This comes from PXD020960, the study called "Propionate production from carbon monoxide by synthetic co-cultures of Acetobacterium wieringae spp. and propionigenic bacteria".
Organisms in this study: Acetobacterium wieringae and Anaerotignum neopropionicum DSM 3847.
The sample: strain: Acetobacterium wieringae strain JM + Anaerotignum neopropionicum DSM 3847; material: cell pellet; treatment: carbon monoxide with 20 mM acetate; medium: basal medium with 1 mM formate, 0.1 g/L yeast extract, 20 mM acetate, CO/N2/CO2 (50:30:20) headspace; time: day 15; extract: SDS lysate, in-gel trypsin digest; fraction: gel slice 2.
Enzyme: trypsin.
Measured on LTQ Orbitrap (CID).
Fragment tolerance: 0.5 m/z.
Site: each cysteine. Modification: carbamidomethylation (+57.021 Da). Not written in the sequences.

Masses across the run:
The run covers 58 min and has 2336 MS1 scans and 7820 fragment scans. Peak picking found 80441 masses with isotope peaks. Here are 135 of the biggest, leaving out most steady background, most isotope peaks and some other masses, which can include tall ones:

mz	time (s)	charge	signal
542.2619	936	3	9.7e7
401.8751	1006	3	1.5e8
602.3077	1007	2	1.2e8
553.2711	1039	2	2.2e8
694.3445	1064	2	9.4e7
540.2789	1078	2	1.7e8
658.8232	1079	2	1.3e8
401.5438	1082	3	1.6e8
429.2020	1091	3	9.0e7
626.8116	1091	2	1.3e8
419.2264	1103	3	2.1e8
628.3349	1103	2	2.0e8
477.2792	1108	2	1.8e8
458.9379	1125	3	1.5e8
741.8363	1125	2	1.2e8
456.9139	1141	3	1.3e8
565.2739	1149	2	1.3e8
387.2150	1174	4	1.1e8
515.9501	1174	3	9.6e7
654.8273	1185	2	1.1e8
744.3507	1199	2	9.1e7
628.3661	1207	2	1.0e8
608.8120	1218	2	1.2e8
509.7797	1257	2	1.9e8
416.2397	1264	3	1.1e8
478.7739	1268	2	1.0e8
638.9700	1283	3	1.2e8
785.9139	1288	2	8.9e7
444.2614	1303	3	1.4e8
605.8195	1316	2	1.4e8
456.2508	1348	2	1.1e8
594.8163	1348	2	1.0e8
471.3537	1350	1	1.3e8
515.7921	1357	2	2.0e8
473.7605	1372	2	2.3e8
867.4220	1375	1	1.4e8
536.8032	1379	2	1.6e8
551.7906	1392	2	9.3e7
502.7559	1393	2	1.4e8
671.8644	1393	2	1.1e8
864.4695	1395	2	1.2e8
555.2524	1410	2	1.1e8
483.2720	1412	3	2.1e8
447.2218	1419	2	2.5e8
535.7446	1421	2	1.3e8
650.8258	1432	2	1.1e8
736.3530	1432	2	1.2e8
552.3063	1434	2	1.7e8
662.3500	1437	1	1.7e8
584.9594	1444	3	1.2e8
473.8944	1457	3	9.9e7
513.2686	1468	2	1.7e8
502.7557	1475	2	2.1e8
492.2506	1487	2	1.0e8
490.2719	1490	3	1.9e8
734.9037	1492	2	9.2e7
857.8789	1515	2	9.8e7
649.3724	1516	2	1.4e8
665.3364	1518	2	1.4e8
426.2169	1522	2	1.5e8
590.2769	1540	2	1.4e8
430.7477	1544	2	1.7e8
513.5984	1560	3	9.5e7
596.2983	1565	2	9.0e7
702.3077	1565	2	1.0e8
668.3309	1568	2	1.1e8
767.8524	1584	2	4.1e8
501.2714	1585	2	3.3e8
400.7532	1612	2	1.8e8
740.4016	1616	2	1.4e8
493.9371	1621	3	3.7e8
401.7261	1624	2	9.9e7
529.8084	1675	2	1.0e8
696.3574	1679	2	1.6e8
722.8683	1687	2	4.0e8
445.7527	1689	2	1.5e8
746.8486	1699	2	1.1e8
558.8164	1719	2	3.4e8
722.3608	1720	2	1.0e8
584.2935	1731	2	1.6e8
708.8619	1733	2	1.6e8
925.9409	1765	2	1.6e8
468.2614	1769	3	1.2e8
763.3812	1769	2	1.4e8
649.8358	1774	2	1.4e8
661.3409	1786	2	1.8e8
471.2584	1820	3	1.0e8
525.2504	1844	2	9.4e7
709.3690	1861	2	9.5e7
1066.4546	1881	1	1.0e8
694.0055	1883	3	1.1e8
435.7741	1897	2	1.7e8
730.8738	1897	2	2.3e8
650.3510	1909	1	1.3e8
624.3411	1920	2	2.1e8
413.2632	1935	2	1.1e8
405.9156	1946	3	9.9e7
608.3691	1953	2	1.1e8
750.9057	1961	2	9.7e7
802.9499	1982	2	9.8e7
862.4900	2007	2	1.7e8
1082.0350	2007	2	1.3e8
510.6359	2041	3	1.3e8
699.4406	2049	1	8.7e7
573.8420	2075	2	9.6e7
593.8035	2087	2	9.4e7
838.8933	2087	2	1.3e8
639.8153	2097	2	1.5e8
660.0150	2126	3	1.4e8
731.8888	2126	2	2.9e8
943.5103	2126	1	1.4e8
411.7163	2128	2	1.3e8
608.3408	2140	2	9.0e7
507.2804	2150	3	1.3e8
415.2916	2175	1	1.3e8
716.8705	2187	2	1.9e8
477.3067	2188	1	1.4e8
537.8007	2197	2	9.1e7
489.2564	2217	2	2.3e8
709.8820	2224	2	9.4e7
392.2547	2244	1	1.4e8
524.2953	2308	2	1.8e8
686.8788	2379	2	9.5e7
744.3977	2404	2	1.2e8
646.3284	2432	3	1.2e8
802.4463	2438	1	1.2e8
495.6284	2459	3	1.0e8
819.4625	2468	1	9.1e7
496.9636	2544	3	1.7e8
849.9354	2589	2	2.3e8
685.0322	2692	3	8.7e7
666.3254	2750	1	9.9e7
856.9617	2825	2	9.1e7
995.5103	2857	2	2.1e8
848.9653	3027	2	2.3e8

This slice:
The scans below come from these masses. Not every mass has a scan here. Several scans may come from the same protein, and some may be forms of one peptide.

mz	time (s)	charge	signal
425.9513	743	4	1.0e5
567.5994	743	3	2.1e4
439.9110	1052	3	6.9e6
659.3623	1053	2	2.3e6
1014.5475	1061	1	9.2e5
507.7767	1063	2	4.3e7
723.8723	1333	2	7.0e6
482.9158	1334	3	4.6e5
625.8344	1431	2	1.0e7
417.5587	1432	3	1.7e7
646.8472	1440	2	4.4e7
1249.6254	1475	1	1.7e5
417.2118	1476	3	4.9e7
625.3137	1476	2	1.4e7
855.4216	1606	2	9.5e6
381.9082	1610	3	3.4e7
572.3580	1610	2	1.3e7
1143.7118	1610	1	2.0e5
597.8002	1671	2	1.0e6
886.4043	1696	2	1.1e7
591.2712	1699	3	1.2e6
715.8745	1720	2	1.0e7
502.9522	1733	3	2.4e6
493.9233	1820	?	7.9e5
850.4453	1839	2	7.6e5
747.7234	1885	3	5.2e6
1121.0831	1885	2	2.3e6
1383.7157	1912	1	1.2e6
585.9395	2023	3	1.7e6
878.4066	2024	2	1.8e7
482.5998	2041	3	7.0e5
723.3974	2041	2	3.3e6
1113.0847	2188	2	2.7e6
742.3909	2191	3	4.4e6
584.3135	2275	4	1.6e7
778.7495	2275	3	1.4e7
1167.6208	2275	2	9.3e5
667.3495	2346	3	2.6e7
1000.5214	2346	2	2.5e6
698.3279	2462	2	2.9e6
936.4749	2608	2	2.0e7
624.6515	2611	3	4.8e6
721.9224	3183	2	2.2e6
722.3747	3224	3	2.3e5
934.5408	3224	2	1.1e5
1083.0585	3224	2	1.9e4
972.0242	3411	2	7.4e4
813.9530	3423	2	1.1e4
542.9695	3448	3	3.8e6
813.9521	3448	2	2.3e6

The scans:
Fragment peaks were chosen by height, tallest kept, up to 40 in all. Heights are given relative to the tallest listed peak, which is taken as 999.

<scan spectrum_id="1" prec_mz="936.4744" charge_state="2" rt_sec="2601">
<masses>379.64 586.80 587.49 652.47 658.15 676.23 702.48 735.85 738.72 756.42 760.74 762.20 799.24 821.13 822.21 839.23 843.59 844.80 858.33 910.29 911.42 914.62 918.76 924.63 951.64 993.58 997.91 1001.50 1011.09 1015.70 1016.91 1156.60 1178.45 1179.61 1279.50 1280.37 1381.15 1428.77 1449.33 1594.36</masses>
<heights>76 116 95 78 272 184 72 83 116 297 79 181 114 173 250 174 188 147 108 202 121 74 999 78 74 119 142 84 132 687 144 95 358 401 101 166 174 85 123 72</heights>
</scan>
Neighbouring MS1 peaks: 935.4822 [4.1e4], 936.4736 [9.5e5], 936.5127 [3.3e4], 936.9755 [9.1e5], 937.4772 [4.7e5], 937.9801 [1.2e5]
Peaks accounted for: 1015.70 -> y11, 1178.45 -> y12, 756.42 -> y8, 910.29 -> b9-H2O, 843.59 -> y9, 676.23 -> b7-H2O, 839.23 -> b8-H2O, 911.42 -> b9-H2O iso1, 1001.50 -> a10
Suggested sequence: EFGGSDTYATSGILAAALK
Probability: 90%
Source protein: Electron transfer flavoprotein small subunit (acrB_2, A0A136WBL4, Anaerotignum neopropionicum)

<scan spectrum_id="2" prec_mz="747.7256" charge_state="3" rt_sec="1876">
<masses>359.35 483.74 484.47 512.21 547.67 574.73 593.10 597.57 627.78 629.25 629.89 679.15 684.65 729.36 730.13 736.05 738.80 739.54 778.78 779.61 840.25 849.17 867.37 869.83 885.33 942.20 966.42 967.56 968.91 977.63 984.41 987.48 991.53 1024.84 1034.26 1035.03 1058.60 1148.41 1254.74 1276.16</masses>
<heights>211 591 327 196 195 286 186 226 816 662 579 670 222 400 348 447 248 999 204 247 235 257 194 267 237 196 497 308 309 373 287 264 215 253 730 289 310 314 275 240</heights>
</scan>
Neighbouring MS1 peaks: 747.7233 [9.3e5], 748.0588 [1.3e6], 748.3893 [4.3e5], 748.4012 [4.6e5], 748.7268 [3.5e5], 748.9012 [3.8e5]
Peaks accounted for: 1034.26 -> b21^2+, 679.15 -> y13^2+, 629.25 -> y12^2+, 483.74 -> y9^2+, 966.42 -> y9, 977.63 -> b20^2+, 967.56 -> y9 iso1, 984.41 -> b10, 1024.84 -> b21-H2O^2+, 885.33 -> b9, 359.35 -> y3, 778.78 -> y15^2+, 512.21 -> y10^2+, 942.20 -> b19^2+, 867.37 -> b9-H2O
Suggested sequence: EQLGGTVTVVSM(ox)GPPQADVALR
Probability: 90%
Source protein: Electron transfer flavoprotein small subunit (acrB_2, A0A136WBL4, Anaerotignum neopropionicum)

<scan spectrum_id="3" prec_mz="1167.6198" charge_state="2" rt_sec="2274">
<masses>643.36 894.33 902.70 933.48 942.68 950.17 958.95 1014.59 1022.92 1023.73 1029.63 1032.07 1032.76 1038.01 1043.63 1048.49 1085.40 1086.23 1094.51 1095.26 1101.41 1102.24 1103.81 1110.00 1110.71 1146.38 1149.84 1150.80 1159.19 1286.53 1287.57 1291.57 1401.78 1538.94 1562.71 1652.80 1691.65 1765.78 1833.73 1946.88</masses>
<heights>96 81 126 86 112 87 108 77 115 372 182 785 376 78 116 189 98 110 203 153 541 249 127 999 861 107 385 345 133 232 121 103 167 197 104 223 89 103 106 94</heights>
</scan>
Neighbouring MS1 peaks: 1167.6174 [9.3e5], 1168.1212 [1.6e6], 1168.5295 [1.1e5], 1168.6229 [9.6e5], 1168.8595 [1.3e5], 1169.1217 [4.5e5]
Peaks accounted for: 1110.00 -> y21^2+, 1032.07 -> y19^2+, 1101.41 -> y21-H2O^2+, 1286.53 -> y12, 1652.80 -> y15, 1094.51 -> b21^2+, 1538.94 -> y14, 1048.49 -> b10, 1401.78 -> y13, 1287.57 -> y12 iso1, 1043.63 -> y10, 942.68 -> y9, 1146.38 -> b11-NH3, 1833.73 -> b18, 1562.71 -> b15, 1291.57 -> b12, 1765.78 -> y16, 643.36 -> y6, 1946.88 -> b19, 1691.65 -> b16, 933.48 -> b9, 1038.01 -> b20^2+
Suggested sequence: DGVPSIINHDDKTGIEAALQLK
Probability: 99%
Source protein: Electron transfer flavoprotein small subunit (acrB_2, A0A136WBL4, Anaerotignum neopropionicum)

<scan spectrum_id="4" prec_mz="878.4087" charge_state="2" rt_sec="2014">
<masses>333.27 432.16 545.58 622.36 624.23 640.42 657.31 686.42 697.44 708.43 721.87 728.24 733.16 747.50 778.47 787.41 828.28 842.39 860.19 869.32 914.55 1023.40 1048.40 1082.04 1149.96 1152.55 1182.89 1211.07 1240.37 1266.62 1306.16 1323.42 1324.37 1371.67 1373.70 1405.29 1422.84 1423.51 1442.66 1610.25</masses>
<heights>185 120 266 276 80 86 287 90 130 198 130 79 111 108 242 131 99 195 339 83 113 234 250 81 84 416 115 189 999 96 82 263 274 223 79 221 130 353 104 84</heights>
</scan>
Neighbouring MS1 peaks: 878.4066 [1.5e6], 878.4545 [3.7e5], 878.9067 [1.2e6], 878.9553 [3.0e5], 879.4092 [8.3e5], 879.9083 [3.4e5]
Peaks accounted for: 1240.37 -> y11, 1423.51 -> b13, 1324.37 -> b12, 1048.40 -> b10, 778.47 -> y14^2+, 1023.40 -> y9, 1371.67 -> y12, 708.43 -> y6, 333.27 -> y3, 721.87 -> y13^2+, 432.16 -> y4, 733.16 -> b7, 1442.66 -> y13, 686.42 -> y12^2+, 869.32 -> precursor-H2O^2+
Suggested sequence: EALAMGCDEAYLVSAR
Probability: 99%
Source protein: Electron transfer flavoprotein small subunit (acrB_2, A0A136WBL4, Anaerotignum neopropionicum)

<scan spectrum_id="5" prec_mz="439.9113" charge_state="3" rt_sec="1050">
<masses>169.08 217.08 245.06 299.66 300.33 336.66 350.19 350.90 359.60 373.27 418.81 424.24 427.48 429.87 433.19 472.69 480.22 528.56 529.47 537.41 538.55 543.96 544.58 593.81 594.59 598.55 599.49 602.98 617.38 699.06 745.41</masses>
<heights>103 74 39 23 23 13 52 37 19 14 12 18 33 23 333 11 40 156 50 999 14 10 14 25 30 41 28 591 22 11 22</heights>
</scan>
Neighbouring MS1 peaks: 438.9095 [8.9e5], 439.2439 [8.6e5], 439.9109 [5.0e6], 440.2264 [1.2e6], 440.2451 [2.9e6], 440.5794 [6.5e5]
Peaks accounted for: 537.41 -> y9^2+, 602.98 -> y10^2+, 528.56 -> y9-H2O^2+, 217.08 -> a2, 480.22 -> y8^2+, 245.06 -> b2, 593.81 -> y10-H2O^2+, 300.33 -> y5-H2O^2+, 429.87 -> y7^2+, 617.38 -> y5, 745.41 -> y6
Suggested sequence: LMNTIKENNIK
Probability: 99%
Source protein: High-affinity zinc uptake system binding-protein ZnuA (znuA, A0A1F2PJB6, Acetobacterium wieringae)

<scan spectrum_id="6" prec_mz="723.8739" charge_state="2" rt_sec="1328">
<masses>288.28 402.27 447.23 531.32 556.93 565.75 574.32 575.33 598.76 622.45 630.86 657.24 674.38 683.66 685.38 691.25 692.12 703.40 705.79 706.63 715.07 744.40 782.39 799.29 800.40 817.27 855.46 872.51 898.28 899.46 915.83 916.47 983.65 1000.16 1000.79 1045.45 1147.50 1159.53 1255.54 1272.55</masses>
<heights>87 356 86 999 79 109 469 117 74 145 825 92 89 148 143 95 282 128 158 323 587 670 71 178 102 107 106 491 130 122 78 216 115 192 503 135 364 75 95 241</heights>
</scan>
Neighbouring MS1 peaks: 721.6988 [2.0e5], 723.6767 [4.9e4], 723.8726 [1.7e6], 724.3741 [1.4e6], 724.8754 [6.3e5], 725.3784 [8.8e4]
Peaks accounted for: 531.32 -> y4, 630.86 -> y10^2+, 744.40 -> y6, 715.07 -> precursor-H2O^2+, 1000.79 -> y8, 872.51 -> y7, 574.32 -> y9^2+, 1147.50 -> y9, 402.27 -> y3, 1272.55 -> b11, 916.47 -> b8, 685.38 -> b6-H2O, 1045.45 -> b9, 703.40 -> b6, 575.33 -> b5, 817.27 -> b7, 855.46 -> y7-NH3, 1255.54 -> b11-NH3, 674.38 -> y11^2+, 288.28 -> y2, 447.23 -> b4, 1159.53 -> b10
Suggested sequence: VSIM(ox)QQNVENLR
Probability: 99%
Source protein: High-affinity zinc uptake system binding-protein ZnuA (znuA, A0A1F2PJB6, Acetobacterium wieringae)

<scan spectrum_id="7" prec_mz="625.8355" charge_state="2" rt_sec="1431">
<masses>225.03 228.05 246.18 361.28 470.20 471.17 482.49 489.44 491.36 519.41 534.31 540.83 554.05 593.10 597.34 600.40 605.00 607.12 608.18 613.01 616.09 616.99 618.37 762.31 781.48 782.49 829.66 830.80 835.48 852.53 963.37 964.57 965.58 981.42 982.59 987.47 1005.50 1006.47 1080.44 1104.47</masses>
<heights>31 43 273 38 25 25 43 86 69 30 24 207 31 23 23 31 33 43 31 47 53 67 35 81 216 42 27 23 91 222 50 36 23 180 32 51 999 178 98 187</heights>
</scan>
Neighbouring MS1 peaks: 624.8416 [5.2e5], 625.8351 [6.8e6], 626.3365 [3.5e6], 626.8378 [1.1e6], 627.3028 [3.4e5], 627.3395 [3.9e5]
Peaks accounted for: 1005.50 -> b9, 246.18 -> y2, 852.53 -> y7, 781.48 -> y6, 540.83 -> y9^2+, 1104.47 -> b10, 981.42 -> y8, 1006.47 -> b9 iso1, 1080.44 -> y9, 835.48 -> y7-NH3, 489.44 -> y4, 762.31 -> b7, 491.36 -> y8^2+, 616.99 -> precursor-H2O^2+, 987.47 -> b9-H2O, 963.37 -> y8-H2O, 228.05 -> y2-H2O, 782.49 -> y6 iso1, 361.28 -> y3, 618.37 -> y5, 982.59 -> y8 iso1, 600.40 -> y5-H2O, 470.20 -> b5, 597.34 -> y10^2+
Suggested sequence: GIVEAYEKDVK
Probability: 99%
Source protein: Electron transfer flavoprotein small subunit (acrB_2, A0A136WBL4, Anaerotignum neopropionicum)

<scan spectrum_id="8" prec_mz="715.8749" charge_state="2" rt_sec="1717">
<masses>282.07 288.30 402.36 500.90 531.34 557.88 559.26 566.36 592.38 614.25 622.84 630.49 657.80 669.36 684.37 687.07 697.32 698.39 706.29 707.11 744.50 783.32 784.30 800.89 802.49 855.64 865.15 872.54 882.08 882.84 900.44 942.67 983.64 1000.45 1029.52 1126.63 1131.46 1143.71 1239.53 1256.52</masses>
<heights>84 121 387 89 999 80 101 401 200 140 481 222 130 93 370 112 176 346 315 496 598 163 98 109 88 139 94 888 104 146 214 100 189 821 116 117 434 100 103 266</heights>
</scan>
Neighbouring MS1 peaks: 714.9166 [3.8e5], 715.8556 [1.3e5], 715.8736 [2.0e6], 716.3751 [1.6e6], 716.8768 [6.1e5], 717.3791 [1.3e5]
Against scan 6, this peptide measures about 16.00 Da lighter. The peaks in common include that scan's y2, y3, y4, y6, y7 and y8. Moved by the same mass: that scan's b5 to 559.26, b8 to 900.44, b9 to 1029.52, b10 to 1143.71, b11 to 1256.52.
Peaks accounted for: 531.34 -> y4, 872.54 -> y7, 1000.45 -> y8, 744.50 -> y6, 707.11 -> precursor-H2O^2+, 622.84 -> y10^2+, 1131.46 -> y9, 566.36 -> y9^2+, 402.36 -> y3, 1256.52 -> b11, 630.49 -> y5, 900.44 -> b8, 983.64 -> y8-NH3, 783.32 -> b7-H2O, 288.30 -> y2, 1126.63 -> b10-NH3, 1029.52 -> b9, 1239.53 -> b11-NH3, 559.26 -> b5, 1143.71 -> b10, 784.30 -> b7-H2O iso1, 669.36 -> b6-H2O, 500.90 -> y8^2+, 282.07 -> b3-H2O
Suggested sequence: VSIMQQNVENLR
Probability: 99%
Source protein: High-affinity zinc uptake system binding-protein ZnuA (znuA, A0A1F2PJB6, Acetobacterium wieringae)

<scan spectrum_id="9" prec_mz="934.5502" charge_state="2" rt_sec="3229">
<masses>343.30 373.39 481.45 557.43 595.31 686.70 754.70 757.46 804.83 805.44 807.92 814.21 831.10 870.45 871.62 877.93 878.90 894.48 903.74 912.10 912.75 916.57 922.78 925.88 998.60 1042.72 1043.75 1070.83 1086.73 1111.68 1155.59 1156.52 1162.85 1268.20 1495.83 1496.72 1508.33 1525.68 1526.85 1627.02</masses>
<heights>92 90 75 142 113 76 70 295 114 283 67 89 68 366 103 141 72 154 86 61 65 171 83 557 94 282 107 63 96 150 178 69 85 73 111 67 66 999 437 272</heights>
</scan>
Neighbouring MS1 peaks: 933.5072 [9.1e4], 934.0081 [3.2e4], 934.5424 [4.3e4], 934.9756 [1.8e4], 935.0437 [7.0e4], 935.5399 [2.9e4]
Peaks accounted for: 1525.68 -> y14, 925.88 -> precursor-H2O^2+, 1526.85 -> y14 iso1, 870.45 -> y8, 757.46 -> y7, 1042.72 -> y10, 1627.02 -> y15, 1155.59 -> y11, 1111.68 -> b10, 557.43 -> y5, 877.93 -> y16^2+, 1495.83 -> b14, 1043.75 -> y10 iso1, 871.62 -> y8 iso1, 998.60 -> b9, 343.30 -> b3, 373.39 -> y3, 814.21 -> y15^2+, 686.70 -> y6, 754.70 -> y14-H2O^2+, 1156.52 -> y11 iso1, 1496.72 -> b14 iso1
Suggested sequence: IKTPCLLTAIAELATPR
Probability: 90%
Source protein: Electron transfer flavoprotein small subunit (acrB_2, A0A136WBL4, Anaerotignum neopropionicum)

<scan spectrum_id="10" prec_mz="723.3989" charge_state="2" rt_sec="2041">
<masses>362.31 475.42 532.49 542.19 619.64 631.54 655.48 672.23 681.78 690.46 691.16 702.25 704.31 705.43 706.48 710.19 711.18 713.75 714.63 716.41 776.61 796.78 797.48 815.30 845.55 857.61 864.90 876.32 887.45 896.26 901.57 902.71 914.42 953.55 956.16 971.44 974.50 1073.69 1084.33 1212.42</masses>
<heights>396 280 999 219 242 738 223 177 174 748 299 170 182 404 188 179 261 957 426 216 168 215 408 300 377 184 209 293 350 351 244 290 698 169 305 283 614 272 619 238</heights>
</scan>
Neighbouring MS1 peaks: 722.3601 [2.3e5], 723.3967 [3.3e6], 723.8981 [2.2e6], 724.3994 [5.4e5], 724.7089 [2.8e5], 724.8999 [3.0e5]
Peaks accounted for: 532.49 -> y5, 631.54 -> y6, 914.42 -> b9, 974.50 -> y9, 797.48 -> b8-H2O, 362.31 -> y3, 845.55 -> y8, 815.30 -> b8, 971.44 -> b10, 475.42 -> y4, 1073.69 -> y10, 702.25 -> b7, 953.55 -> b10-H2O
Suggested sequence: SGEVVETIVGLQSK
Probability: 99%
Source protein: Thioredoxin (trxA_2, A0A1F2PIT6, Acetobacterium wieringae)

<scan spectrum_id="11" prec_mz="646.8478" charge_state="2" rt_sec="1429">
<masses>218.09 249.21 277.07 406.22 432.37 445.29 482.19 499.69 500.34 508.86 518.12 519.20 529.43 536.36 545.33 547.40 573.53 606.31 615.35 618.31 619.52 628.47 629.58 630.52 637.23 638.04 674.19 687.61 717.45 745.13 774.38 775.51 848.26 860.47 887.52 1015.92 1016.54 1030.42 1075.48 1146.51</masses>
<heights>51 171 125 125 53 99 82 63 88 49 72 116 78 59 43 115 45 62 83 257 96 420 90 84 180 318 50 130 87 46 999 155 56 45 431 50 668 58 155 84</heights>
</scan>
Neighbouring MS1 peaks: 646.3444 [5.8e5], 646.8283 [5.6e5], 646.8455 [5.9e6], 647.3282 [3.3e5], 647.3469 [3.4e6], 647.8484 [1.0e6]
Peaks accounted for: 774.38 -> y7, 1016.54 -> y9, 887.52 -> y8, 638.04 -> precursor-H2O^2+, 249.21 -> a2, 1075.48 -> b9, 775.51 -> y7 iso1, 406.22 -> b3, 277.07 -> b2, 519.20 -> b4, 445.29 -> y4, 1146.51 -> b10, 499.69 -> y9-H2O^2+, 606.31 -> b5, 848.26 -> b7, 218.09 -> y2, 508.86 -> y9^2+
Suggested sequence: YIELSNQNIAK
Probability: 99%
Source protein: High-affinity zinc uptake system binding-protein ZnuA (znuA, A0A1F2PJB6, Acetobacterium wieringae)

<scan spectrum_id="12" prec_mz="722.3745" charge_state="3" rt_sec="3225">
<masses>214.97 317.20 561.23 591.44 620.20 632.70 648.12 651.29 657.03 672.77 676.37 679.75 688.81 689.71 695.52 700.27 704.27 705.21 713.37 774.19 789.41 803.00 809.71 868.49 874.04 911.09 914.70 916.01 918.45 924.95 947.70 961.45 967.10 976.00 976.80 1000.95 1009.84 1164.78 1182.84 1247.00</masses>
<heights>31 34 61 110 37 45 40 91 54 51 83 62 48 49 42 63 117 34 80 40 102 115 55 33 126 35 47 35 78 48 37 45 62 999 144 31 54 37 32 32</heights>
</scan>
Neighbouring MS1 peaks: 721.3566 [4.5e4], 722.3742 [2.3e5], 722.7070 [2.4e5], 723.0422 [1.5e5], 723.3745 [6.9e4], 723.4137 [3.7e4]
Peaks accounted for: 976.00 -> y17^2+, 874.04 -> y15^2+, 803.00 -> b14^2+, 789.41 -> y7, 651.29 -> y17^3+, 676.37 -> y6, 918.45 -> y8, 679.75 -> b12-H2O^2+, 967.10 -> y17-H2O^2+, 561.23 -> y5, 809.71 -> y14^2+, 924.95 -> b16^2+, 695.52 -> y12^2+, 947.70 -> y16^2+, 916.01 -> b16-H2O^2+, 317.20 -> y3, 868.49 -> b15^2+, 214.97 -> b2, 1000.95 -> b18-H2O^2+
Suggested sequence: TLGFEDLKDDLELDMIGLK
Probability: 99%
Source protein: Electron transfer flavoprotein small subunit (acrB_2, A0A136WBL4, Anaerotignum neopropionicum)

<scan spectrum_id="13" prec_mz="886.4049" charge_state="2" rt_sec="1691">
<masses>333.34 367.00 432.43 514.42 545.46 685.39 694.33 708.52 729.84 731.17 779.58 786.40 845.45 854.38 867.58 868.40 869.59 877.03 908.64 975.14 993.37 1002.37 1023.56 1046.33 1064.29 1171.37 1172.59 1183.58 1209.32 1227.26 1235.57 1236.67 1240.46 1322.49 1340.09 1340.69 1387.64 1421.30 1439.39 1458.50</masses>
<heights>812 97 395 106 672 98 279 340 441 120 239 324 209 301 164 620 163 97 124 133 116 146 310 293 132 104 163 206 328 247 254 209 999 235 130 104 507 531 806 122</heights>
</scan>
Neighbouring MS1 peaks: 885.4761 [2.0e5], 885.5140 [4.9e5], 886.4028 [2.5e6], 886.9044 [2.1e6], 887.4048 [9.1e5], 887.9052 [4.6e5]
Compared with scan 4, this peptide measures about 15.99 Da heavier. The peaks in common include that scan's y3, y4, y6, y9 and y11. Shifted by that mass, divided by the ion's charge: that scan's b10 to 1064.29, b12 to 1340.69, y12 to 1387.64, y12^2+ to 694.33, y13 to 1458.50.
Peaks accounted for: 1240.46 -> y11, 333.34 -> y3, 545.46 -> y5, 1387.64 -> y12, 729.84 -> y13^2+, 432.43 -> y4, 708.52 -> y6, 786.40 -> y14^2+, 1023.56 -> y9, 1046.33 -> b10-H2O, 694.33 -> y12^2+, 779.58 -> y7, 1322.49 -> b12-H2O, 1183.58 -> y10, 1064.29 -> b10, 908.64 -> y8, 1458.50 -> y13, 731.17 -> b7-H2O, 993.37 -> b9, 514.42 -> b5-H2O, 1340.69 -> b12, 685.39 -> y12-H2O^2+
Suggested sequence: EALAM(ox)GCDEAYLVSAR
Probability: 99%
Source protein: Electron transfer flavoprotein small subunit (acrB_2, A0A136WBL4, Anaerotignum neopropionicum)

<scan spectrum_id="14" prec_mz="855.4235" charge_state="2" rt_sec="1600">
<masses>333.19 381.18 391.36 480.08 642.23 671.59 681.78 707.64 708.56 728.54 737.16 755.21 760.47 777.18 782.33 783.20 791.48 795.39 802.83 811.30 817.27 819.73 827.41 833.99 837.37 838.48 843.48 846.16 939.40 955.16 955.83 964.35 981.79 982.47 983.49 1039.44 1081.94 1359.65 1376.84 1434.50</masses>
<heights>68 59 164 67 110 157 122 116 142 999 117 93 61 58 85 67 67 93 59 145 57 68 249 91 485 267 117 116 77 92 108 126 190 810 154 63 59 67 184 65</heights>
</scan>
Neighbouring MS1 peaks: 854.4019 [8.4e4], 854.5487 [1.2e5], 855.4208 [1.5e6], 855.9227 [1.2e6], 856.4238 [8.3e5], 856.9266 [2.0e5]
Peaks accounted for: 728.54 -> y7, 982.47 -> b10, 827.41 -> y8, 671.59 -> y6, 983.49 -> b10 iso1, 964.35 -> b10-H2O, 737.16 -> b8-H2O, 955.83 -> y9, 755.21 -> b8, 333.19 -> y3, 1359.65 -> b14-H2O, 1434.50 -> b15, 1039.44 -> b11
Suggested sequence: (pyro)-QAIDGDTAQVGPQIGEK
Probability: 90%
Source protein: Electron transfer flavoprotein small subunit (acrB_2, A0A136WBL4, Anaerotignum neopropionicum)

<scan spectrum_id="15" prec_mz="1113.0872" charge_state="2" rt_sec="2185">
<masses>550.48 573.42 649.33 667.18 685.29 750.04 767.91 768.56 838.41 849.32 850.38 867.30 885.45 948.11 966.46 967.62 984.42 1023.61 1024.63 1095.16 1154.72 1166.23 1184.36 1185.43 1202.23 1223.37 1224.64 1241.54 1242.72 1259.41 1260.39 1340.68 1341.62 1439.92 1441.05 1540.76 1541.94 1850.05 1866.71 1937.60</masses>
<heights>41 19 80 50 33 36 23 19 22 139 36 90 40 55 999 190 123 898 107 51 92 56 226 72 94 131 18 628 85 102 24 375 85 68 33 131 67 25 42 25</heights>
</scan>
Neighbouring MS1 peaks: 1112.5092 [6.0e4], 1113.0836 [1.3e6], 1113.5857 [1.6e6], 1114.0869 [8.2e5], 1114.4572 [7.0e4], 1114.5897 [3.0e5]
Against scan 2, this peptide measures about 16.00 Da lighter. The peaks in common include that scan's b9, b10 and y9.
Peaks accounted for: 966.46 -> y9, 1023.61 -> y10, 1241.54 -> y12, 1340.68 -> y13, 1184.36 -> b12-H2O, 967.62 -> y9 iso1, 1540.76 -> y15, 1223.37 -> y12-H2O, 984.42 -> b10, 1024.63 -> y10 iso1, 1259.41 -> b13, 1154.72 -> y11, 867.30 -> b9-H2O, 1242.72 -> y12 iso1, 1341.62 -> y13 iso1, 1439.92 -> y14, 1541.94 -> y15 iso1, 667.18 -> b7-H2O, 1866.71 -> b19, 885.45 -> b9, 685.29 -> b7, 1441.05 -> y14 iso1, 1850.05 -> b19-NH3, 1260.39 -> b13 iso1, 573.42 -> y5, 1224.64 -> y12-NH3
Suggested sequence: EQLGGTVTVVSMGPPQADVALR
Probability: 90%
Source protein: Electron transfer flavoprotein small subunit (acrB_2, A0A136WBL4, Anaerotignum neopropionicum)

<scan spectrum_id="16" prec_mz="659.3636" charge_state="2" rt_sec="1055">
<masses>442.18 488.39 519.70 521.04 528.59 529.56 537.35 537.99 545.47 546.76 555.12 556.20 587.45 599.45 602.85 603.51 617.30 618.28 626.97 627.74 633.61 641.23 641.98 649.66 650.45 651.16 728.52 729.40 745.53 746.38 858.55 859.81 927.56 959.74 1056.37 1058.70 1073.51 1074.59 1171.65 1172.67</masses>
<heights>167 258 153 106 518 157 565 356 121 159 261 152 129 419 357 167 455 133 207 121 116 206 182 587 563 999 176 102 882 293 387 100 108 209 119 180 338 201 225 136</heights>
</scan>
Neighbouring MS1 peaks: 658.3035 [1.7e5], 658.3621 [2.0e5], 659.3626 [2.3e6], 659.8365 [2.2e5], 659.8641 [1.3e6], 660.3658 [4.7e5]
The same neutral mass as scan 5, in a different charge state and at about the same time. Recurring here: that scan's y5, y6, y9^2+ and y10^2+.
Peaks accounted for: 745.53 -> y6, 537.35 -> y9^2+, 617.30 -> y5, 858.55 -> y7, 602.85 -> y10^2+, 1073.51 -> y9, 746.38 -> y6 iso1, 488.39 -> y4, 1171.65 -> b10, 959.74 -> y8, 1074.59 -> y9 iso1, 1058.70 -> b9, 728.52 -> y6-NH3, 442.18 -> b4-H2O, 1172.67 -> b10 iso1, 618.28 -> y5 iso1, 927.56 -> b8-NH3, 729.40 -> y6-NH3 iso1
Suggested sequence: LMNTIKENNIK
Probability: 99%
Source protein: High-affinity zinc uptake system binding-protein ZnuA (znuA, A0A1F2PJB6, Acetobacterium wieringae)

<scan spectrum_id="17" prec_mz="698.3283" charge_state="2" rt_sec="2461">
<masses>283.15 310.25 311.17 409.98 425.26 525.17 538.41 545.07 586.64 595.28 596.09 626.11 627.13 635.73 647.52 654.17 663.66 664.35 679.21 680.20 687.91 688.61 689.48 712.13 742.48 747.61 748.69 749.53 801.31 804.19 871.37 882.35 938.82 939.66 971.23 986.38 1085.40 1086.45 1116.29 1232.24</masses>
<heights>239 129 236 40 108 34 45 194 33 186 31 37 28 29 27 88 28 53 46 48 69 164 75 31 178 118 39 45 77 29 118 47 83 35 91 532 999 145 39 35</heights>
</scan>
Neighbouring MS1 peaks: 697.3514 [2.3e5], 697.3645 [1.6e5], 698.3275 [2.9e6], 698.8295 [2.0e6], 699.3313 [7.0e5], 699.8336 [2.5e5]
Peaks accounted for: 1085.40 -> y9, 986.38 -> y8, 283.15 -> a2, 311.17 -> b2, 595.28 -> y5, 742.48 -> y6, 310.25 -> y2, 871.37 -> y7, 425.26 -> y3, 971.23 -> b8, 654.17 -> b5, 801.31 -> b6, 538.41 -> y4, 409.98 -> b3, 525.17 -> b4, 596.09 -> y5 iso1
Suggested sequence: YFVDEFGLDYK
Probability: 99%
Source protein: High-affinity zinc uptake system binding-protein ZnuA (znuA, A0A1F2PJB6, Acetobacterium wieringae)

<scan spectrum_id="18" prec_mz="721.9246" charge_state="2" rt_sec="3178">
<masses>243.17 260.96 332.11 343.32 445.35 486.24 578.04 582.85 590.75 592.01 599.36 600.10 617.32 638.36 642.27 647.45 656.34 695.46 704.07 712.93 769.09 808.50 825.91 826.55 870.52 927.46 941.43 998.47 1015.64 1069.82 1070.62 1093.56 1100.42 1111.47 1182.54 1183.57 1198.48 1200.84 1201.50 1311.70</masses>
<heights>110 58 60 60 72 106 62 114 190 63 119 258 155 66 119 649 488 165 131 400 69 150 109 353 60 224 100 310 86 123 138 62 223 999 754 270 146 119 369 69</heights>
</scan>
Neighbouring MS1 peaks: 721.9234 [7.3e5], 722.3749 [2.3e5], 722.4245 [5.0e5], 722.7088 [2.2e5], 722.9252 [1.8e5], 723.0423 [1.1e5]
Relative to scan 9, the neutral mass is about 425.25 Da lighter. The peaks in common include scan 9's b3, b9 and b10. Shifted by that mass: scan 9's y6 to 260.96 (y2 here), y7 to 332.11 (y3 here), y8 to 445.35 (y4 here), y10 to 617.32 (y6 here), y14 to 1100.42 (y10 here).
Peaks accounted for: 1111.47 -> b10, 1182.54 -> b11, 656.34 -> b12^2+ or y12-H2O^2+, 712.93 -> precursor-H2O^2+, 1201.50 -> y11, 826.55 -> b7, 998.47 -> b9, 1183.57 -> b11 iso1, 600.10 -> b5, 927.46 -> b8, 1100.42 -> y10, 617.32 -> y6, 808.50 -> b7-H2O, 445.35 -> y4, 1093.56 -> b10-H2O, 343.32 -> b3, 332.11 -> y3, 260.96 -> y2
Suggested sequence: IKTPCLLTAIAEL
Probability: 90%
Source protein: Electron transfer flavoprotein small subunit (acrB_2, A0A136WBL4, Anaerotignum neopropionicum)

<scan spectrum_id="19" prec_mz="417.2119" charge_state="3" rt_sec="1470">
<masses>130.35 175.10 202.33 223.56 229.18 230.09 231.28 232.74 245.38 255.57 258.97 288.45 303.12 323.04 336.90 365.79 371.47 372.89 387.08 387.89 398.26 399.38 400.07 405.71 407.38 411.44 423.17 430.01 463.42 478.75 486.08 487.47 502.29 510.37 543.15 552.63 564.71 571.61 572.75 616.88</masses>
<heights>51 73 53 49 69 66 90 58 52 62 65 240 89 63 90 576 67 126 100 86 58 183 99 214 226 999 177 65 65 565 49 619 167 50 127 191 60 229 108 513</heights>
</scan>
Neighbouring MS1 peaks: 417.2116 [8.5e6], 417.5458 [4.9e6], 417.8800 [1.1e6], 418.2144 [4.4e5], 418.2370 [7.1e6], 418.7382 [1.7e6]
Peaks accounted for: 411.44 -> precursor-H2O^3+, 487.47 -> y8^2+ or b8-NH3^2+, 365.79 -> y6^2+, 478.75 -> y8-H2O^2+, 423.17 -> y7^2+, 502.29 -> b4-H2O, 387.08 -> b3-H2O, 510.37 -> y4
Suggested sequence: QFEDGYHIIK
Probability: 99%
Source protein: Electron transfer flavoprotein small subunit (acrB_2, A0A136WBL4, Anaerotignum neopropionicum)

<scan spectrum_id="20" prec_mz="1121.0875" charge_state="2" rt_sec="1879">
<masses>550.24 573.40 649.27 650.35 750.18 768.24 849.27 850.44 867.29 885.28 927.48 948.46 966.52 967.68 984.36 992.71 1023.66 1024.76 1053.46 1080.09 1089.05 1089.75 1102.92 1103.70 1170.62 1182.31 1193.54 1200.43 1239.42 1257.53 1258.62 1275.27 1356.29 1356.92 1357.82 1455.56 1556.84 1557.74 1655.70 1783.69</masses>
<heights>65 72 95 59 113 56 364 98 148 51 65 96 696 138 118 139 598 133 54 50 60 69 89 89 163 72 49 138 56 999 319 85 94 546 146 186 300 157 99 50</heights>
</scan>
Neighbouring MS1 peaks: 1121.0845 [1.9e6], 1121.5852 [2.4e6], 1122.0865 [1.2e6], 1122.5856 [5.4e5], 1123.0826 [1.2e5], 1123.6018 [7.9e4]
The same neutral mass as scan 2, at another charge and at about the same time. The peaks in common include that scan's b9, b10 and y9.
Peaks accounted for: 1257.53 -> y12, 966.52 -> y9, 1023.66 -> y10, 1356.92 -> y13, 1258.62 -> y12 iso1, 1556.84 -> y15, 1455.56 -> y14, 1170.62 -> y11, 1557.74 -> y15 iso1, 867.29 -> b9-H2O, 1357.82 -> y13 iso1, 992.71 -> y20^2+, 967.68 -> y9 iso1, 1200.43 -> b12-H2O, 1024.76 -> y10 iso1, 984.36 -> b10, 1655.70 -> y16, 948.46 -> y9-H2O, 573.40 -> y5, 1239.42 -> y12-H2O, 768.24 -> b8-H2O, 1053.46 -> b11-H2O, 885.28 -> b9, 1783.69 -> b18
Suggested sequence: EQLGGTVTVVSM(ox)GPPQADVALR
Probability: 99%
Source protein: Electron transfer flavoprotein small subunit (acrB_2, A0A136WBL4, Anaerotignum neopropionicum)

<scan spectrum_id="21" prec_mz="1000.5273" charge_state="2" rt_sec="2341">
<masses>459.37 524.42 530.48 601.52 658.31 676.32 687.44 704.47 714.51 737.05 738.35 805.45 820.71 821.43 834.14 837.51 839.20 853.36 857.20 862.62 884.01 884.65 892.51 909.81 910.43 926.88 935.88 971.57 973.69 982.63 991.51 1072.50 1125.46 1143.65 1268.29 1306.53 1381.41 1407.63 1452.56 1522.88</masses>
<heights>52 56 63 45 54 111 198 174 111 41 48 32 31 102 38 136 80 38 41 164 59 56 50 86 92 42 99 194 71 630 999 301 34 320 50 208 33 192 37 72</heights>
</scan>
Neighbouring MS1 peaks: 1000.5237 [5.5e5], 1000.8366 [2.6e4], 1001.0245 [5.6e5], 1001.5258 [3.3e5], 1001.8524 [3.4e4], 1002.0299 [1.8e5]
Relative to scan 1, this peptide measures about 128.11 Da heavier. Moved by the same mass: that scan's y8 to 884.65 (y9 here), y9 to 971.57 (y10 here), y11 to 1143.65 (y12 here), y12 to 1306.53 (y13 here).
Peaks accounted for: 991.51 -> precursor-H2O^2+, 1143.65 -> y12, 1072.50 -> y11, 1306.53 -> y13, 971.57 -> y10, 1407.63 -> y14, 704.47 -> y14^2+, 862.62 -> y18^2+, 676.32 -> b7-H2O, 714.51 -> y7, 935.88 -> y19^2+, 910.43 -> b9-H2O, 839.20 -> b8-H2O, 1522.88 -> y15, 530.48 -> y5, 884.65 -> y9, 459.37 -> y4, 1268.29 -> b13-H2O, 601.52 -> y6, 857.20 -> b8, 834.14 -> y17^2+, 853.36 -> y18-H2O^2+, 1452.56 -> b15-H2O, 1381.41 -> b14-H2O, 805.45 -> y16^2+
Suggested sequence: EFGGSDTYATSGILAAALKK
Probability: 99%
Source protein: Electron transfer flavoprotein small subunit (acrB_2, A0A136WBL4, Anaerotignum neopropionicum)

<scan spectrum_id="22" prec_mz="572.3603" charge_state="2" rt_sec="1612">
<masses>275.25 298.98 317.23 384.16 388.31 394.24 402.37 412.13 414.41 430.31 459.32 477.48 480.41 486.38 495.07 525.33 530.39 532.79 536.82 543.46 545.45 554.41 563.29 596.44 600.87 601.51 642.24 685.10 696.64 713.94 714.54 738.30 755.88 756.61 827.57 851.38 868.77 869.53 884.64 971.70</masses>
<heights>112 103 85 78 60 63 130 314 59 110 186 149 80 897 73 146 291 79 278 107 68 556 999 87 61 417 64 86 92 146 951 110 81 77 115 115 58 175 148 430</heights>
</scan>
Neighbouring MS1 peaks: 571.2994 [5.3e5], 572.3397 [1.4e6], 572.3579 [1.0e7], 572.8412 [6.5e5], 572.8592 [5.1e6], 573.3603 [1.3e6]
Relative to scan 21, this peptide measures about 856.33 Da lighter. The peaks in common include scan 21's y4, y5, y6, y7, y9 and y10.
Peaks accounted for: 563.29 -> precursor-H2O^2+, 714.54 -> y7, 486.38 -> y10^2+, 971.70 -> y10, 601.51 -> y6, 530.39 -> y5, 536.82 -> y11^2+, 459.32 -> y4, 869.53 -> b10, 477.48 -> y10-H2O^2+, 884.64 -> y9, 525.33 -> b6-H2O, 402.37 -> a5, 827.57 -> y8, 275.25 -> y2, 430.31 -> b5, 543.46 -> b6, 596.44 -> b7-H2O, 317.23 -> b4, 756.61 -> b9, 388.31 -> y3, 414.41 -> y8^2+
Suggested sequence: ATSGILAAALKK
Probability: 99%
Source protein: Electron transfer flavoprotein small subunit (acrB_2, A0A136WBL4, Anaerotignum neopropionicum)

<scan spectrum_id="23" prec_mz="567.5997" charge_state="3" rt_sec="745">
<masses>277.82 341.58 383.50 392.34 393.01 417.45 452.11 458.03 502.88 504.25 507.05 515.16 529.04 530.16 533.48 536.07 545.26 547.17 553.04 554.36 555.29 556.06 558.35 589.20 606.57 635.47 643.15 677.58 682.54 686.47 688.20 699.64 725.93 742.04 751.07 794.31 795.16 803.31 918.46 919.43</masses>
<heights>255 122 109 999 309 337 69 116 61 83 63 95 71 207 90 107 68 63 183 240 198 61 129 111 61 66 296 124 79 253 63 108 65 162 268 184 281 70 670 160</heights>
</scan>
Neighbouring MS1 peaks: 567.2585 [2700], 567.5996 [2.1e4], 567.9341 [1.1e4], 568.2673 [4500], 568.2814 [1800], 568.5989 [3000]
Peaks accounted for: 392.34 -> y7^2+, 918.46 -> b8, 417.45 -> y3, 643.15 -> y11^2+ or b12^2+, 751.07 -> y13^2+, 277.82 -> y4^2+, 686.47 -> y12^2+, 554.36 -> y4, 530.16 -> y14^3+ or b10-H2O^2+, 794.31 -> y14^2+, 742.04 -> y13-H2O^2+, 919.43 -> b8 iso1, 677.58 -> y12-H2O^2+, 699.64 -> b13^2+, 682.54 -> y6, 803.31 -> b7
Suggested sequence: LSESRDDDTGAHIER
Probability: 99%
Source protein: HD domain-containing protein (FXB42_06895, A0A5D0WQ51, Acetobacterium wieringae)

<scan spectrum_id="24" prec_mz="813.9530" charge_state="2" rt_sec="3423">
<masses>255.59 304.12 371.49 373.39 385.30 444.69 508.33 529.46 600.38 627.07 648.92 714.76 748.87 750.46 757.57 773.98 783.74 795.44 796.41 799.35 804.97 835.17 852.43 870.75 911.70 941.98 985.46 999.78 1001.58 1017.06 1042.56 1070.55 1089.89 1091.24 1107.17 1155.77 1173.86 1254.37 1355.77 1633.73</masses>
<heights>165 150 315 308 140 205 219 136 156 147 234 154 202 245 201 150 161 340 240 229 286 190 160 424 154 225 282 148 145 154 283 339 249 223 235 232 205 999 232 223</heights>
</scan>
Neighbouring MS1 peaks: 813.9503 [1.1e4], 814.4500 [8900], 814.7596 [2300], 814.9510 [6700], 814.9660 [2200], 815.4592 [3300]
Against scan 9, this peptide measures about 241.19 Da lighter. Shared peaks include that scan's y3, y8, y10 and y11.
Peaks accounted for: 870.75 -> y8, 1070.55 -> b10, 373.39 -> y3, 804.97 -> precursor-H2O^2+, 1042.56 -> y10, 1355.77 -> b13, 1155.77 -> y11, 757.57 -> y7 or b7
Suggested sequence: TPCLLTAIAELATPR
Probability: 99%
Source protein: Electron transfer flavoprotein small subunit (acrB_2, A0A136WBL4, Anaerotignum neopropionicum)

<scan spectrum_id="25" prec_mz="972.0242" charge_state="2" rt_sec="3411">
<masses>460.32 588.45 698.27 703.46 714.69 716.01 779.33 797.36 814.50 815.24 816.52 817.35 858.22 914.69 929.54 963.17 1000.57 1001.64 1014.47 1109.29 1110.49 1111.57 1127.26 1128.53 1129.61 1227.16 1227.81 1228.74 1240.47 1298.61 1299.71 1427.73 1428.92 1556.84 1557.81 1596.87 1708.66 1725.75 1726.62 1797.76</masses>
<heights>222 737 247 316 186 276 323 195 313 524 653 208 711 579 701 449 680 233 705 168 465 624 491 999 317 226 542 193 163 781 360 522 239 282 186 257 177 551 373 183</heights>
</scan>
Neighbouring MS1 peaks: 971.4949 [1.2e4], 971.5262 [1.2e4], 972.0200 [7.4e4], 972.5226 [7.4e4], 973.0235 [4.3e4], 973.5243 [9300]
Peaks accounted for: 1128.53 -> y10, 1298.61 -> y12, 588.45 -> y5, 858.22 -> y16^2+, 1014.47 -> b10, 929.54 -> y8, 1000.57 -> y9, 816.52 -> y7, 914.69 -> y17^2+, 1725.75 -> b16, 1227.81 -> y11, 815.24 -> b8, 1427.73 -> y13, 963.17 -> precursor-H2O^2+, 1726.62 -> b16 iso1, 1299.71 -> y12 iso1, 779.33 -> y14^2+, 1129.61 -> y10 iso1, 703.46 -> y6, 814.50 -> y15^2+, 1556.84 -> y14, 716.01 -> b7, 1596.87 -> b15, 698.27 -> b7-H2O, 1428.92 -> y13 iso1, 1001.64 -> y9 iso1, 460.32 -> y4, 817.35 -> y7 iso1, 797.36 -> b8-H2O, 1228.74 -> y11 iso1, 1557.81 -> y14 iso1, 714.69 -> y13^2+, 1708.66 -> b16-NH3, 1240.47 -> b12
Suggested sequence: DLSAEEAVQAIIDKLEAK
Probability: 99%
Source protein: Electron transfer flavoprotein small subunit (acrB_2, A0A136WBL4, Anaerotignum neopropionicum)

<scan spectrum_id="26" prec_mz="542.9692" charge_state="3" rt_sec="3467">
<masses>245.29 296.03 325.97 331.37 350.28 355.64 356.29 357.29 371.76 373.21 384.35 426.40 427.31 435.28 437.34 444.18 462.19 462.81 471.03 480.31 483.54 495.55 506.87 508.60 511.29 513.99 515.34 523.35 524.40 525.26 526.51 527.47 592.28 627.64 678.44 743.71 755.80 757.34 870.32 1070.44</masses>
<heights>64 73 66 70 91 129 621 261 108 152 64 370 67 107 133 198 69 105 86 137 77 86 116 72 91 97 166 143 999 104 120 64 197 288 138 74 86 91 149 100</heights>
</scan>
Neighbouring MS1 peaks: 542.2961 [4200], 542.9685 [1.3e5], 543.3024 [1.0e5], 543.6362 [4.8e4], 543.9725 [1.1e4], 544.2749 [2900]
Peaks accounted for: 627.64 -> b12^2+, 444.18 -> y4, 592.28 -> b11^2+, 373.21 -> y3, 870.32 -> b8 or y8, 678.44 -> b13^2+, 1070.44 -> b10, 757.34 -> y7 or b7, 471.03 -> y9^2+ or b9^2+
Suggested sequence: TPCLLTAIAELATPR
Probability: 90%
Source protein: Electron transfer flavoprotein small subunit (acrB_2, A0A136WBL4, Anaerotignum neopropionicum)

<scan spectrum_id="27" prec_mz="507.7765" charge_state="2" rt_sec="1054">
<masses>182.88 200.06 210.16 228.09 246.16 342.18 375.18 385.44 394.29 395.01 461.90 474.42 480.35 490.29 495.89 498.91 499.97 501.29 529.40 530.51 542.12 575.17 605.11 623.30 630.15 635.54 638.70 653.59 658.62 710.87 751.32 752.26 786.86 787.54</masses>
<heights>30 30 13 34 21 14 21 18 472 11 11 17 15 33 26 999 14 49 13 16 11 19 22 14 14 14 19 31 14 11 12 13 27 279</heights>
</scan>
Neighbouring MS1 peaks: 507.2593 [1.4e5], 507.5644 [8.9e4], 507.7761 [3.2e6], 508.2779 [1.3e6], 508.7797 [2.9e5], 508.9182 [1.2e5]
Peaks accounted for: 498.91 -> precursor-H2O^2+, 394.29 -> y7^2+, 787.54 -> y7, 200.06 -> a2, 375.18 -> y3, 246.16 -> y2
Suggested sequence: QVPDTVEVK
Probability: 99%
Source protein: Electron transfer flavoprotein small subunit (acrB_2, A0A136WBL4, Anaerotignum neopropionicum)

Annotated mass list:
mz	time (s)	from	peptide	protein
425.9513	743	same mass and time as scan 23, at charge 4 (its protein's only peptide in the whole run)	LSESRDDDTGAHIER	HD domain-containing protein (A0A5D0WQ51) (rests on one peptide)
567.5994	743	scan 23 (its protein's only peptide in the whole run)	LSESRDDDTGAHIER	HD domain-containing protein (A0A5D0WQ51) (rests on one peptide)
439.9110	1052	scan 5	LMNTIKENNIK	znuA
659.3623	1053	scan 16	LMNTIKENNIK	znuA
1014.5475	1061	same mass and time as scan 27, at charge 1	QVPDTVEVK	Electron transfer flavoprotein small subunit (A0A136WBL4)
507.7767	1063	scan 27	QVPDTVEVK	Electron transfer flavoprotein small subunit (A0A136WBL4)
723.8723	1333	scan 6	VSIM(ox)QQNVENLR	znuA
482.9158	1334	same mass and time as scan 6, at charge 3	VSIM(ox)QQNVENLR	znuA
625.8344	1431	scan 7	GIVEAYEKDVK	Electron transfer flavoprotein small subunit (A0A136WBL4)
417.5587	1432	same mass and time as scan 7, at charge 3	GIVEAYEKDVK	Electron transfer flavoprotein small subunit (A0A136WBL4)
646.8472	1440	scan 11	YIELSNQNIAK	znuA
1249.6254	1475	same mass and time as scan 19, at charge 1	QFEDGYHIIK	Electron transfer flavoprotein small subunit (A0A136WBL4)
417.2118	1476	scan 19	QFEDGYHIIK	Electron transfer flavoprotein small subunit (A0A136WBL4)
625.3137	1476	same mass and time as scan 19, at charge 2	QFEDGYHIIK	Electron transfer flavoprotein small subunit (A0A136WBL4)
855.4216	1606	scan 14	(pyro)-QAIDGDTAQVGPQIGEK	Electron transfer flavoprotein small subunit (A0A136WBL4)
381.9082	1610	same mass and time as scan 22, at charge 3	ATSGILAAALKK	Electron transfer flavoprotein small subunit (A0A136WBL4)
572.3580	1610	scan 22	ATSGILAAALKK	Electron transfer flavoprotein small subunit (A0A136WBL4)
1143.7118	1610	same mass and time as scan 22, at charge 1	ATSGILAAALKK	Electron transfer flavoprotein small subunit (A0A136WBL4)
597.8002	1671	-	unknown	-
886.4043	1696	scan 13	EALAM(ox)GCDEAYLVSAR	Electron transfer flavoprotein small subunit (A0A136WBL4)
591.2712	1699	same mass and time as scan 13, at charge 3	EALAM(ox)GCDEAYLVSAR	Electron transfer flavoprotein small subunit (A0A136WBL4)
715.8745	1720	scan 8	VSIMQQNVENLR	znuA
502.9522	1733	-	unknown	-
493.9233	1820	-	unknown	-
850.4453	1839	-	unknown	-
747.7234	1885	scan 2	EQLGGTVTVVSM(ox)GPPQADVALR	Electron transfer flavoprotein small subunit (A0A136WBL4)
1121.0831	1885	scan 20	EQLGGTVTVVSM(ox)GPPQADVALR	Electron transfer flavoprotein small subunit (A0A136WBL4)
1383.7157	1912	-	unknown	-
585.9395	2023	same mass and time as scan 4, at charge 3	EALAMGCDEAYLVSAR	Electron transfer flavoprotein small subunit (A0A136WBL4)
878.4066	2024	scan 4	EALAMGCDEAYLVSAR	Electron transfer flavoprotein small subunit (A0A136WBL4)
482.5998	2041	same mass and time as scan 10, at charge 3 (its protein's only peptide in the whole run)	SGEVVETIVGLQSK	Thioredoxin (A0A1F2PIT6) (rests on one peptide)
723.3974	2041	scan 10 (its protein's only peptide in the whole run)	SGEVVETIVGLQSK	Thioredoxin (A0A1F2PIT6) (rests on one peptide)
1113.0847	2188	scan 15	EQLGGTVTVVSMGPPQADVALR	Electron transfer flavoprotein small subunit (A0A136WBL4)
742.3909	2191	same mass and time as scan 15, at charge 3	EQLGGTVTVVSMGPPQADVALR	Electron transfer flavoprotein small subunit (A0A136WBL4)
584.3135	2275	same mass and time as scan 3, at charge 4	DGVPSIINHDDKTGIEAALQLK	Electron transfer flavoprotein small subunit (A0A136WBL4)
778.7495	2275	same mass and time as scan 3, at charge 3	DGVPSIINHDDKTGIEAALQLK	Electron transfer flavoprotein small subunit (A0A136WBL4)
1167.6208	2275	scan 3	DGVPSIINHDDKTGIEAALQLK	Electron transfer flavoprotein small subunit (A0A136WBL4)
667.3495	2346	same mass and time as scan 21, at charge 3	EFGGSDTYATSGILAAALKK	Electron transfer flavoprotein small subunit (A0A136WBL4)
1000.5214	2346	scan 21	EFGGSDTYATSGILAAALKK	Electron transfer flavoprotein small subunit (A0A136WBL4)
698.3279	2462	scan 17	YFVDEFGLDYK	znuA
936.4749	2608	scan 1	EFGGSDTYATSGILAAALK	Electron transfer flavoprotein small subunit (A0A136WBL4)
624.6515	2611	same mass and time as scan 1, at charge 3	EFGGSDTYATSGILAAALK	Electron transfer flavoprotein small subunit (A0A136WBL4)
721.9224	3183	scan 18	IKTPCLLTAIAEL	Electron transfer flavoprotein small subunit (A0A136WBL4)
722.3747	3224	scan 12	TLGFEDLKDDLELDMIGLK	Electron transfer flavoprotein small subunit (A0A136WBL4)
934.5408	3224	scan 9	IKTPCLLTAIAELATPR	Electron transfer flavoprotein small subunit (A0A136WBL4)
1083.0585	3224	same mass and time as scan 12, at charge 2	TLGFEDLKDDLELDMIGLK	Electron transfer flavoprotein small subunit (A0A136WBL4)
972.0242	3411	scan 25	DLSAEEAVQAIIDKLEAK	Electron transfer flavoprotein small subunit (A0A136WBL4)
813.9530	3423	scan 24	TPCLLTAIAELATPR	Electron transfer flavoprotein small subunit (A0A136WBL4)
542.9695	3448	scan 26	TPCLLTAIAELATPR	Electron transfer flavoprotein small subunit (A0A136WBL4)
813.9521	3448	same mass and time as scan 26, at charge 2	TPCLLTAIAELATPR	Electron transfer flavoprotein small subunit (A0A136WBL4)

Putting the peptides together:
- Scans 1, 2, 3, 4, 7, 9, 12, 13, 14, 15, 18, 19, 20, 21, 22, 24, 25, 26 and 27: 15 peptides of Electron transfer flavoprotein small subunit (acrB_2, A0A136WBL4, Anaerotignum neopropionicum). These scans cover residues 9-17, 28-107, 118-134, 159-185, 191-220 and 243-260 of its 263 residues.
- Scans 5, 6, 8, 11, 16 and 17: 4 peptides of High-affinity zinc uptake system binding-protein ZnuA (znuA, A0A1F2PJB6, Acetobacterium wieringae). These scans cover residues 229-239, 259-269, 273-283 and 314-325 of its 331 residues.